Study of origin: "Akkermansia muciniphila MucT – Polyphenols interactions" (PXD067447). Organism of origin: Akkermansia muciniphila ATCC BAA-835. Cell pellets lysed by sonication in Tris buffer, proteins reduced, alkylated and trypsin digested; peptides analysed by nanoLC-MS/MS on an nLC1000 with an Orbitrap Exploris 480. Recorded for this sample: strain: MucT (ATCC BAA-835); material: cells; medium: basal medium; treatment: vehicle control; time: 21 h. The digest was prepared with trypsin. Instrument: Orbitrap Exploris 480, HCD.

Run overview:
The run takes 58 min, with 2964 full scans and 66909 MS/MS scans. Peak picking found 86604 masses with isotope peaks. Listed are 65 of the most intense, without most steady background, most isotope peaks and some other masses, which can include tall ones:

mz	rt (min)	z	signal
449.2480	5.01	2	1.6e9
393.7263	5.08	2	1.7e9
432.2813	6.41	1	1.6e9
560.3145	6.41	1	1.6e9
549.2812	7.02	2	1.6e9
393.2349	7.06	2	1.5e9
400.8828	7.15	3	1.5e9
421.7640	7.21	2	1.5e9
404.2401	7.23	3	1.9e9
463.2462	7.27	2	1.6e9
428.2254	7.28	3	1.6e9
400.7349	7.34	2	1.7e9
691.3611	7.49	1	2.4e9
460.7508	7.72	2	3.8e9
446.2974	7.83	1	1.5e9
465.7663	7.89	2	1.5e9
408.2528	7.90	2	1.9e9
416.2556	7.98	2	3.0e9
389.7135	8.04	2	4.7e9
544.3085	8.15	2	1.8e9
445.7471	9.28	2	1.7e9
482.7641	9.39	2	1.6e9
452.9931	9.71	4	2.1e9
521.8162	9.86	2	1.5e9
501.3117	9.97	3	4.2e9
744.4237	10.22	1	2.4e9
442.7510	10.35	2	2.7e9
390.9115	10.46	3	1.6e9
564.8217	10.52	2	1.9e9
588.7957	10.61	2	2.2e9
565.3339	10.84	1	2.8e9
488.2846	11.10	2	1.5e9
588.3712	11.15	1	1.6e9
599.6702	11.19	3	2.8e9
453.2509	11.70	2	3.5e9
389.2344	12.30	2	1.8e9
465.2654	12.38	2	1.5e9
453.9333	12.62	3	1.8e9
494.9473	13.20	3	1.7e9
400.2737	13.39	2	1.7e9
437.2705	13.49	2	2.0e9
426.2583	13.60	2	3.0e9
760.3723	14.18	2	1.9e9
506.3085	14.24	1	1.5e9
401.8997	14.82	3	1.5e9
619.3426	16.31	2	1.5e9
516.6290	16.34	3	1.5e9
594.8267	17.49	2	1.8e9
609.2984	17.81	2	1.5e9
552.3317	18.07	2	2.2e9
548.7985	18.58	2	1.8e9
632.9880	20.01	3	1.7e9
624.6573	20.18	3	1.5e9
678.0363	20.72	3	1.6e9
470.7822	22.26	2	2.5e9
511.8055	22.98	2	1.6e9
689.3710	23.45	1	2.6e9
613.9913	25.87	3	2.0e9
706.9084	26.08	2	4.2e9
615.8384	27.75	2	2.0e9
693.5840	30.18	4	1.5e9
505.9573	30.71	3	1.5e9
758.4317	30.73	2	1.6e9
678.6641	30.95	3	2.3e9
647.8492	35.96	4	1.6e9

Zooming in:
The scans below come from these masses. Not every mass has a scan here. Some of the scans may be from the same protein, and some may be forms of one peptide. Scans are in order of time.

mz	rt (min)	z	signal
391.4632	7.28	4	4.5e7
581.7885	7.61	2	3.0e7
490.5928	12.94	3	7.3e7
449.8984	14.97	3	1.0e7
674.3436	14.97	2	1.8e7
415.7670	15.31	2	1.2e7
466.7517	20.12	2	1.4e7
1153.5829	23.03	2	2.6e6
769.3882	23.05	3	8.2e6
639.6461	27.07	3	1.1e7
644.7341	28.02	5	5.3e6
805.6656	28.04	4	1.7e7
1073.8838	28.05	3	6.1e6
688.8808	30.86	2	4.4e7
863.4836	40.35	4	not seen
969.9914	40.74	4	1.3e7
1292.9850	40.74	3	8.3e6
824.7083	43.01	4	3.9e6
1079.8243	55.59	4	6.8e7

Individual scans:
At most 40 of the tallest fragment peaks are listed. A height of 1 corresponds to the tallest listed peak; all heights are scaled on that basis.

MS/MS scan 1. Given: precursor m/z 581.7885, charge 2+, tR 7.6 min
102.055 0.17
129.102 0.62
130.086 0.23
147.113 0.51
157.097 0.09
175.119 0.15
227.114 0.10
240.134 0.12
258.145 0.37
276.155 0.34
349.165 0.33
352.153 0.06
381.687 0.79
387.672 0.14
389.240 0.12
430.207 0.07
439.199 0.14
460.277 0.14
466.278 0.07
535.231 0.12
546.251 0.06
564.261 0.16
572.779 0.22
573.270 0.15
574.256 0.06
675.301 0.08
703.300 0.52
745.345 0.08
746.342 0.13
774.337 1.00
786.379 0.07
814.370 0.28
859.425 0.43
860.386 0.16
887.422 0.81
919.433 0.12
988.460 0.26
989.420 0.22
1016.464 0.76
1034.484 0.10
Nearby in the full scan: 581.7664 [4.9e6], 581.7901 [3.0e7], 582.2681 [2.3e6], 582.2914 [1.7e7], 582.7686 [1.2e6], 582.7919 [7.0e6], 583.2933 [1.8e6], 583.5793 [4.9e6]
First choice: SRGESGEALEK
Est. probability: 0.99
From: HNH Cas9-type domain-containing protein (Amuc_2010, B2UP49)
Fragment ions:
mz,ion
102.055,imm E
129.102,y1-H2O+
130.086,y1-NH3+
147.113,y1+
227.114,b2-NH3+
258.145,y2-H2O+
276.155,y2+
352.153,b7++
387.672,b8++
389.240,y3+
430.207,b4+
460.277,y4+
572.779,prec-H2O++
573.270,prec-NH3++
574.256,b6+
675.301,a7+
703.300,b7+
746.342,a8+
774.337,b8+
859.425,a9+
887.422,b9+
919.433,y9+
1016.464,b10+

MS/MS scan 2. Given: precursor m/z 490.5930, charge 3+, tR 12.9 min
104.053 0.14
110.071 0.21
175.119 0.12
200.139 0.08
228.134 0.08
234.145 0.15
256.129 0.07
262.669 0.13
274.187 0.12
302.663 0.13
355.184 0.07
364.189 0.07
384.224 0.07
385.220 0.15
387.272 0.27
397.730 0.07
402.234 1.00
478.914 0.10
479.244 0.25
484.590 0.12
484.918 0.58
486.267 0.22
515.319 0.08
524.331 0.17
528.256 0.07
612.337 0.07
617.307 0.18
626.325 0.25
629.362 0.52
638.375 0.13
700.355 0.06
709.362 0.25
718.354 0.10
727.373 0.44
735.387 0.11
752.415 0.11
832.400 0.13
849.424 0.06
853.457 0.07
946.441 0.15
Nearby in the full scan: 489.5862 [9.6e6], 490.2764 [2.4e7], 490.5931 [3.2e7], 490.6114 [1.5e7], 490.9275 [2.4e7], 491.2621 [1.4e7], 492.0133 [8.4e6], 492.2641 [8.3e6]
First choice: RLDTMTNNHLVR
Est. probability: 0.99
From: HNH Cas9-type domain-containing protein (Amuc_2010, B2UP49)
Fragment ions:
mz,ion
104.053,imm M
110.071,imm H
175.119,y1+
262.669,y4++
274.187,y2+
385.220,b3+
387.272,y3+
484.590,prec-H2O+++
484.918,prec-NH3+++
486.267,b4+
524.331,y4+
617.307,b5+
638.375,y5+
718.354,b6+
735.387,y6-NH3+
752.415,y6+
832.400,b7+
853.457,y7+
946.441,b8+

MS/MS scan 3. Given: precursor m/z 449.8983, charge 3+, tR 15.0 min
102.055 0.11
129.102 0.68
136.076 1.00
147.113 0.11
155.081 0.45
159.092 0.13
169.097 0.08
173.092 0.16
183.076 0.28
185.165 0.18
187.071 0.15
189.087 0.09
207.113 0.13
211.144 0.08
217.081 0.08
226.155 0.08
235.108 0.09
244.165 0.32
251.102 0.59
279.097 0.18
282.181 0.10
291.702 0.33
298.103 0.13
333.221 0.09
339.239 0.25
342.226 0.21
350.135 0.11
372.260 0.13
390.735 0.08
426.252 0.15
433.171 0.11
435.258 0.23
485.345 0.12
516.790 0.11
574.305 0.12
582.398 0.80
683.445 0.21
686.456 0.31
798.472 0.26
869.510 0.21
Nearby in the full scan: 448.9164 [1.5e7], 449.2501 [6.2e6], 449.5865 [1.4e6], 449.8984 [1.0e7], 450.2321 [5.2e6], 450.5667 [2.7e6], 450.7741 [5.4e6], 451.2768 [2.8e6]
First choice: EADYADTPLKPK
Est. probability: 0.99
From: HNH Cas9-type domain-containing protein (Amuc_2010, B2UP49)
Fragment ions:
mz,ion
102.055,a1+
129.102,y1-H2O+
136.076,imm Y
147.113,y1+
173.092,a2+
183.076,b2-H2O+
187.071,internal AD
189.087,internal DT-CO
207.113,internal YA-CO
211.144,internal PL
217.081,internal DT
226.155,y2-H2O+
235.108,internal YA
244.165,y2+
251.102,internal DY-CO
279.097,internal DY
291.702,y5++
298.103,b3-H2O+
333.221,y6-H2O++
339.239,internal PLK
342.226,y6++
350.135,internal ADY
372.260,y3+
390.735,y7-H2O++
426.252,y8-H2O++
435.258,y8++
485.345,y4+
516.790,y9++
574.305,y10++
582.398,y5+
683.445,y6+
798.472,y7+
869.510,y8+

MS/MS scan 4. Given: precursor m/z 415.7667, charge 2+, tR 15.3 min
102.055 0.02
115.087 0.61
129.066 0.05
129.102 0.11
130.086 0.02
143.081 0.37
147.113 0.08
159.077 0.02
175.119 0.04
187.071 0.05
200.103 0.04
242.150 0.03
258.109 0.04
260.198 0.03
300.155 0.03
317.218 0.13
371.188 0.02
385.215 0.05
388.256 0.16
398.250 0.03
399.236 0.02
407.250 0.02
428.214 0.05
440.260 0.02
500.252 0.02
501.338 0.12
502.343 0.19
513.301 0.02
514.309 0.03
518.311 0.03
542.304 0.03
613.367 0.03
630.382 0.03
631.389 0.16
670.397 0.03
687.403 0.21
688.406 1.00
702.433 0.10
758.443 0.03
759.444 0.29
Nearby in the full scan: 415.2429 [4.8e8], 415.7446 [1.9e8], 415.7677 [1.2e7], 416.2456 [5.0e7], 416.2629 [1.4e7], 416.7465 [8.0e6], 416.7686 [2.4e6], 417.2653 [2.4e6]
First choice: KALLMVR
Est. probability: 0.90
From: HNH Cas9-type domain-containing protein (Amuc_2010, B2UP49)
Fragment ions:
mz,ion
175.119,y1+
407.250,prec-NH3++
518.311,y4+
631.389,y5+
702.433,y6+
Looks chimeric with: AAGEIAGLK, 2+, precursor 415.24. Ions: b2+ 143.081, y1+ 147.113, b3+ 200.103, y2+ 260.198, y3+ 317.218, y4+ 388.256, y5+ 501.338, y6+ 630.382, y7+ 687.403, y8+ 758.443

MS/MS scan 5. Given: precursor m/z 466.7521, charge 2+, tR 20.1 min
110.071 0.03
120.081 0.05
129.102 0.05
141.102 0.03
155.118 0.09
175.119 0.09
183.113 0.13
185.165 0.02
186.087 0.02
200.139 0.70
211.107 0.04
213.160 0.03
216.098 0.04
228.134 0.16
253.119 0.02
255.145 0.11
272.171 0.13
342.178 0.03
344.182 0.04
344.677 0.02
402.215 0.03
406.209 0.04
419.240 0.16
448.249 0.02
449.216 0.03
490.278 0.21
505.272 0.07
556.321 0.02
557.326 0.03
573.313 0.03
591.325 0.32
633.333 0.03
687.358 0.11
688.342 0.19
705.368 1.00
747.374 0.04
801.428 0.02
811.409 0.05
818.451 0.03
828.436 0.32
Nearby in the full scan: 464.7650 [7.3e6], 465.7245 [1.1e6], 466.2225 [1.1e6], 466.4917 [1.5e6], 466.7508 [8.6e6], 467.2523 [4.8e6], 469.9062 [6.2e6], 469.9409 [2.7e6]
First choice: NLNTAFPR
Est. probability: 0.99
From: HNH Cas9-type domain-containing protein (Amuc_2010, B2UP49)
Fragment ions:
mz,ion
120.081,imm F
175.119,y1+
200.139,a2+
211.107,b2-NH3+
216.098,internal NT
228.134,b2+
255.145,y2-NH3+
272.171,y2+
342.178,b3+
344.182,y6-H2O++
344.677,y6-NH3++
402.215,y3-NH3+
419.240,y3+
490.278,y4+
573.313,y5-H2O+
591.325,y5+
687.358,y6-H2O+
688.342,y6-NH3+
705.368,y6+
801.428,y7-NH3+
818.451,y7+

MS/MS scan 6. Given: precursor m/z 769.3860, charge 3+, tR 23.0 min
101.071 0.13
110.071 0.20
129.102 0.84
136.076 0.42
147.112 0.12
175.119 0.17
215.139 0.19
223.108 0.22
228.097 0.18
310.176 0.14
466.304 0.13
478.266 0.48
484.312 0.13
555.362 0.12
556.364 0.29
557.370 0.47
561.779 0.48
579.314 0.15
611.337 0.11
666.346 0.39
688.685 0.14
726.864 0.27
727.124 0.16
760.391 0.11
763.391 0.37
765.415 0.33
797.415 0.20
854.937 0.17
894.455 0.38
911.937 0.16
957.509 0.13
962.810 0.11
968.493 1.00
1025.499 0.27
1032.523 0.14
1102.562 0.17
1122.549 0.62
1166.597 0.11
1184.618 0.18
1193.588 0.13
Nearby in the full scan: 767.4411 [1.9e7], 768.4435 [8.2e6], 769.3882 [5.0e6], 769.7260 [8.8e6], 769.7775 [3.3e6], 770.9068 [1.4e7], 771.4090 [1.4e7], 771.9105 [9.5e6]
First choice: ELKLEEGKADAPMEVSTPAYK
Est. probability: 0.90
From: HNH Cas9-type domain-containing protein (Amuc_2010, B2UP49)
Fragment ions:
mz,ion
129.102,y1-H2O+
136.076,imm Y
147.112,y1+
215.139,a2+
310.176,y2+
466.304,b4-H2O+
478.266,y4+
484.312,b4+
561.779,y10++
579.314,y5+
666.346,y6+
688.685,y19+++
763.391,prec-H2O+++
765.415,y7+
894.455,y8+
911.937,y17++
1025.499,y9+
1032.523,y19++
1122.549,y10+
1166.597,b11-H2O+
1184.618,b11+
1193.588,y11+

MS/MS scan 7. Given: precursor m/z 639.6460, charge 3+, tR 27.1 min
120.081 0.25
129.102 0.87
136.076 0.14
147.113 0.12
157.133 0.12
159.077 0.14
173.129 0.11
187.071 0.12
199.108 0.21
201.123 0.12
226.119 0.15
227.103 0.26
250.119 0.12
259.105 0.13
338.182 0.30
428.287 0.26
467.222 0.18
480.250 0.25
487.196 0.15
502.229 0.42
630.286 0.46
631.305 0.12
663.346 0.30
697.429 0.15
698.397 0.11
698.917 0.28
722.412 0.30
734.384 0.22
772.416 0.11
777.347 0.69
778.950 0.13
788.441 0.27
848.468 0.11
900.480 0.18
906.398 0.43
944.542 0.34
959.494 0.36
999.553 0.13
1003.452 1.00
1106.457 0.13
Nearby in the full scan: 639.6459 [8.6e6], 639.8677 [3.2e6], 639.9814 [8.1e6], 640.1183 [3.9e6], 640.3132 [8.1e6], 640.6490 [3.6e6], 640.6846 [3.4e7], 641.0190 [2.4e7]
First choice: LSKVPTANCPEFYEYR
Est. probability: 0.99
From: HNH Cas9-type domain-containing protein (Amuc_2010, B2UP49)
Fragment ions:
mz,ion
120.081,imm F
136.076,imm Y
173.129,a2+
199.108,internal PT
201.123,b2+
227.103,internal PE
338.182,y2+
428.287,b4+
467.222,y3+
487.196,internal PTANC
502.229,y7++
630.286,y4+
697.429,b7+
906.398,y6+
1003.452,y7+
1106.457,y8+

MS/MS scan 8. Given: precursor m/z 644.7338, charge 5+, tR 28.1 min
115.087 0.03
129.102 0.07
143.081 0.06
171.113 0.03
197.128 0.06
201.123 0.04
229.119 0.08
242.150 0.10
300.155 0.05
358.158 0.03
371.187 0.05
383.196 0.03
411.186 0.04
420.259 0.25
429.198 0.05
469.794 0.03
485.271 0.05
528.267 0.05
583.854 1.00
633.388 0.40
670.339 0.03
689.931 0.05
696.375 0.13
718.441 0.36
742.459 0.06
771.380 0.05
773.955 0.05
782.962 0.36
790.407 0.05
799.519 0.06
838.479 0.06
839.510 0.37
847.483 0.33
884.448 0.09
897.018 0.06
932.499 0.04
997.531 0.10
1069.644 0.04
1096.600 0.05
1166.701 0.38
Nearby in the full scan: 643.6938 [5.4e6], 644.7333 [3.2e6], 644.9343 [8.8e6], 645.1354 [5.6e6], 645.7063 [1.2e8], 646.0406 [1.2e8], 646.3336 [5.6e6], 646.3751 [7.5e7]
First choice: ELKLEEGKADAPMEVSTPAYKNLNTAFPR
Est. probability: 0.60
From: HNH Cas9-type domain-containing protein (Amuc_2010, B2UP49), if the peptide is right
Fragment ions:
mz,ion
696.375,y12++
771.380,b14++
790.407,y14++
932.499,y8+

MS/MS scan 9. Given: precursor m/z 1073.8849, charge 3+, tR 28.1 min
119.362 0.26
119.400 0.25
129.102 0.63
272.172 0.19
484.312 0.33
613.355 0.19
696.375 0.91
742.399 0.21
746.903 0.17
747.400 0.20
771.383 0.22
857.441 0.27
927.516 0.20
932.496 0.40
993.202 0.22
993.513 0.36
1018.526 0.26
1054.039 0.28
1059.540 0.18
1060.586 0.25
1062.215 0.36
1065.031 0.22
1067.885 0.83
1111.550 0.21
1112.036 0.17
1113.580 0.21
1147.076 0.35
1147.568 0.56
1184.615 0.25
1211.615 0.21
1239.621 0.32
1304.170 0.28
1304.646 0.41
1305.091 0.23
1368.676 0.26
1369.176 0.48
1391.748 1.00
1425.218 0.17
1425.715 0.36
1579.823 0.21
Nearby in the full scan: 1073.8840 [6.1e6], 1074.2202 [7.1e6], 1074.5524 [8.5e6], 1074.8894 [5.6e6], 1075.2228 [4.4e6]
Compared with scan 6, this peptide measures about 913.50 Da heavier. The peaks in common include that scan's b4+ and b11+. Shifted by that mass, divided by the ion's charge: scan 6's y1+ to 1060.586 (y9+ here), y4+ to 1391.748 (y12+ here), y6+ to 1579.823 (y14+ here), y10++ to 1018.526 (y18++ here), y17++ to 1368.676 (y25++ here).
First choice: ELKLEEGKADAPMEVSTPAYKNLNTAFPR
Est. probability: 0.99
From: HNH Cas9-type domain-containing protein (Amuc_2010, B2UP49)
Fragment ions:
mz,ion
272.172,y2+
484.312,b4+
613.355,b5+
696.375,y12++
742.399,b6+
746.903,y13++
747.400,y13++ isotope
771.383,b14++
927.516,b8+
932.496,y8+
1018.526,y18++
1054.039,y19++
1060.586,y9+
1067.885,prec-H2O+++
1111.550,y20++
1113.580,b10+
1147.076,y21++
1147.568,y21++ isotope
1184.615,b11+
1239.621,y23++
1304.170,y24++
1368.676,y25++
1369.176,y25++ isotope
1391.748,y12+
1425.218,y26++
1425.715,y26++ isotope
1579.823,y14+

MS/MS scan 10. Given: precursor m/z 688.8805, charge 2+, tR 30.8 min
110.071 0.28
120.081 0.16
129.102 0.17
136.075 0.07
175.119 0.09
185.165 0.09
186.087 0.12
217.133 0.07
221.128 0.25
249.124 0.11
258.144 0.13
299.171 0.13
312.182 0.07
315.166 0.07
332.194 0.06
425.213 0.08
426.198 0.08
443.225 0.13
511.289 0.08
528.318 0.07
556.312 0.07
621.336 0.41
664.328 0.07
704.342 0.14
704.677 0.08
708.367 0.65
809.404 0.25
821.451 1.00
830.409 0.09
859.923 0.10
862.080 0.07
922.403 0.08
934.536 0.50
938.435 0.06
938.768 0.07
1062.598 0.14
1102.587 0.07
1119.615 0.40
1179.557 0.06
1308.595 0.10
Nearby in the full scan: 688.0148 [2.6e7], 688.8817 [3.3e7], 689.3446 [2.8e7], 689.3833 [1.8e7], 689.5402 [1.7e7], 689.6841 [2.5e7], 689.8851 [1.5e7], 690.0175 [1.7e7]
First choice: SGIGQILSPSVYR
Est. probability: 0.99
From: HNH Cas9-type domain-containing protein (Amuc_2010, B2UP49)
Fragment ions:
mz,ion
136.075,imm Y
175.119,y1+
186.087,internal GQ
258.144,b3+
299.171,internal IGQ
315.166,b4+
425.213,b5-H2O+
426.198,b5-NH3+
443.225,b5+
528.318,a6+
556.312,b6+
621.336,y5+
708.367,y6+
821.451,y7+
934.536,y8+
1062.598,y9+
1102.587,y10-NH3+
1119.615,y10+

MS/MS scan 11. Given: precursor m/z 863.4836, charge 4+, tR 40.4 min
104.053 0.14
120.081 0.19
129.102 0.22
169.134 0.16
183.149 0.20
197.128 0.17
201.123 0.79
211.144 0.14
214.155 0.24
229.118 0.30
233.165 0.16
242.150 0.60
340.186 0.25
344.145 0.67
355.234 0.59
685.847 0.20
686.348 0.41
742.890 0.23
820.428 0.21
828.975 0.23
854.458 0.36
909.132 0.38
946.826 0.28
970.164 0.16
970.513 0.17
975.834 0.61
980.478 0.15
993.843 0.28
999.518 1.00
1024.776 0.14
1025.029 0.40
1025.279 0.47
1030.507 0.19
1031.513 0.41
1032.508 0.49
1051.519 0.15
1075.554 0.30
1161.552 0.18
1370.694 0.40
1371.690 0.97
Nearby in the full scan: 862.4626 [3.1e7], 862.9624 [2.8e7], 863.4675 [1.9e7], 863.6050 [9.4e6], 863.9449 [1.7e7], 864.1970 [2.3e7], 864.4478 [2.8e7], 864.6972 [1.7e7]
First choice: SLTHLHHALDACVLGLIPYIIPAHHNGLLRR
Est. probability: 0.60
From: HNH Cas9-type domain-containing protein (Amuc_2010, B2UP49), if the peptide is right
Fragment ions:
mz,ion
201.123,b2+
828.975,y14++

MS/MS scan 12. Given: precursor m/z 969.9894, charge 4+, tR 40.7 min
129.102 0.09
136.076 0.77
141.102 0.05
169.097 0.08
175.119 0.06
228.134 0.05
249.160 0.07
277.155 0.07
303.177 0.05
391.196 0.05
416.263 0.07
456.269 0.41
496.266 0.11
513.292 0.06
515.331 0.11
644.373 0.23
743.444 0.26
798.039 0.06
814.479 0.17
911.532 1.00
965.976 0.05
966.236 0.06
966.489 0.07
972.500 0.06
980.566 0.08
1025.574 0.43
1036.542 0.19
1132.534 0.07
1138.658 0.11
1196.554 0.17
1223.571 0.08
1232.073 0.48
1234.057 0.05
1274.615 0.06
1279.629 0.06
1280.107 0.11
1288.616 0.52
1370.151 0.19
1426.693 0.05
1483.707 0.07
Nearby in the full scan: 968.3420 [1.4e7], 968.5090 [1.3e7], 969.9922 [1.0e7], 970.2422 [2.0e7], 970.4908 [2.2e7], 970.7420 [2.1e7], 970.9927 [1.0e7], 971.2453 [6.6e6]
First choice: LGKETETNVSNYFTLHPDSEEALYLNPAVEVLQR
Est. probability: 0.90
From: HNH Cas9-type domain-containing protein (Amuc_2010, B2UP49)
Fragment ions:
mz,ion
136.076,imm Y
141.102,b3-H2O++
169.097,internal PA
175.119,y1+
228.134,internal LN
249.160,internal LY-CO
277.155,internal LY
303.177,y2+
391.196,internal YLN
416.263,y3+
456.269,y8++
513.292,y9++
515.331,y4+
644.373,y5+
743.444,y6+
798.039,b21+++
814.479,y7+
911.532,y8+
966.489,b17++
972.500,b9+
1025.574,y9+
1138.658,y10+
1196.554,b21++
1232.073,b22++
1280.107,b23-NH3++
1288.616,b23++
1370.151,b24++
1426.693,b25++
1483.707,b13+

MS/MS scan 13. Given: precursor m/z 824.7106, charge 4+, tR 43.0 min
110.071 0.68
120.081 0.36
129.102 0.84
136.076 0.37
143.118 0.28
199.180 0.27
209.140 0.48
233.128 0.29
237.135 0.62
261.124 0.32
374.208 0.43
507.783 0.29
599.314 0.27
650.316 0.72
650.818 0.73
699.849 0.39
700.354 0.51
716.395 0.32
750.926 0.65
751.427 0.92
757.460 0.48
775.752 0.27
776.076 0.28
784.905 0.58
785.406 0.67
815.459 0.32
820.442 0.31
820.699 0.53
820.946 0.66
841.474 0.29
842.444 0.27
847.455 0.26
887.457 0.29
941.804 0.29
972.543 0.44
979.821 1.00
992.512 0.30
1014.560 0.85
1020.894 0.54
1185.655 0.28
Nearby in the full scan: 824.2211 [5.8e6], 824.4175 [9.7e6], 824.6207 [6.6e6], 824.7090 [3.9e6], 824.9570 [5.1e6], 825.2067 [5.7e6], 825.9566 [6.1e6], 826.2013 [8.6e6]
First choice: SLTHLHHALDACVLGLIPYIIPAHHNGLLR via the M+1 peak
Est. probability: 0.60
From: HNH Cas9-type domain-containing protein (Amuc_2010, B2UP49), if the peptide is right
Fragment ions:
mz,ion
110.071,imm H
136.076,imm Y
374.208,internal IPY
507.783,y9++
650.316,b12++
650.818,b12++ isotope
699.849,b13++
700.354,b13++ isotope
750.926,y13++
751.427,y13++ isotope
784.905,b15++
785.406,b15++ isotope
1014.560,y9+

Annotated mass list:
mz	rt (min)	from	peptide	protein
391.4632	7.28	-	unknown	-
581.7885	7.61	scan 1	SRGESGEALEK	HNH Cas9-type domain-containing protein (B2UP49)
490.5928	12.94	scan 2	RLDTMTNNHLVR	HNH Cas9-type domain-containing protein (B2UP49)
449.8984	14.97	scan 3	EADYADTPLKPK	HNH Cas9-type domain-containing protein (B2UP49)
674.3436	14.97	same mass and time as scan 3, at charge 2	EADYADTPLKPK	HNH Cas9-type domain-containing protein (B2UP49)
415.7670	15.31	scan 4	KALLMVR	HNH Cas9-type domain-containing protein (B2UP49)
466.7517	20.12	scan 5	NLNTAFPR	HNH Cas9-type domain-containing protein (B2UP49)
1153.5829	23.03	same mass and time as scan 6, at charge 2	ELKLEEGKADAPMEVSTPAYK	HNH Cas9-type domain-containing protein (B2UP49)
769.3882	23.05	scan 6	ELKLEEGKADAPMEVSTPAYK	HNH Cas9-type domain-containing protein (B2UP49)
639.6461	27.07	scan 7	LSKVPTANCPEFYEYR	HNH Cas9-type domain-containing protein (B2UP49)
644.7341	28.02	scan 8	ELKLEEGKADAPMEVSTPAYKNLNTAFPR (uncertain)	HNH Cas9-type domain-containing protein (B2UP49), if the peptide is right
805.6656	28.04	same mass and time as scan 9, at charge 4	ELKLEEGKADAPMEVSTPAYKNLNTAFPR	HNH Cas9-type domain-containing protein (B2UP49)
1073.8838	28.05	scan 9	ELKLEEGKADAPMEVSTPAYKNLNTAFPR	HNH Cas9-type domain-containing protein (B2UP49)
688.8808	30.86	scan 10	SGIGQILSPSVYR	HNH Cas9-type domain-containing protein (B2UP49)
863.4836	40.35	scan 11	SLTHLHHALDACVLGLIPYIIPAHHNGLLRR (uncertain)	HNH Cas9-type domain-containing protein (B2UP49), if the peptide is right
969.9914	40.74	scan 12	LGKETETNVSNYFTLHPDSEEALYLNPAVEVLQR	HNH Cas9-type domain-containing protein (B2UP49)
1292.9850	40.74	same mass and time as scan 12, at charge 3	LGKETETNVSNYFTLHPDSEEALYLNPAVEVLQR	HNH Cas9-type domain-containing protein (B2UP49)
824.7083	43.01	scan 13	SLTHLHHALDACVLGLIPYIIPAHHNGLLR via the M+1 peak (uncertain)	HNH Cas9-type domain-containing protein (B2UP49), if the peptide is right
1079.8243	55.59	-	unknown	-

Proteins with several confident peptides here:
- Scans 1, 2, 3, 4, 5, 6, 7, 9, 10 and 12: 10 peptides of HNH Cas9-type domain-containing protein (Amuc_2010, B2UP49). These scans cover residues 171-199, 302-317, 363-409, 432-442, 452-463, 528-539 and 731-737 of its 1101 residues. Scans 8, 11 and 13 may belong here too.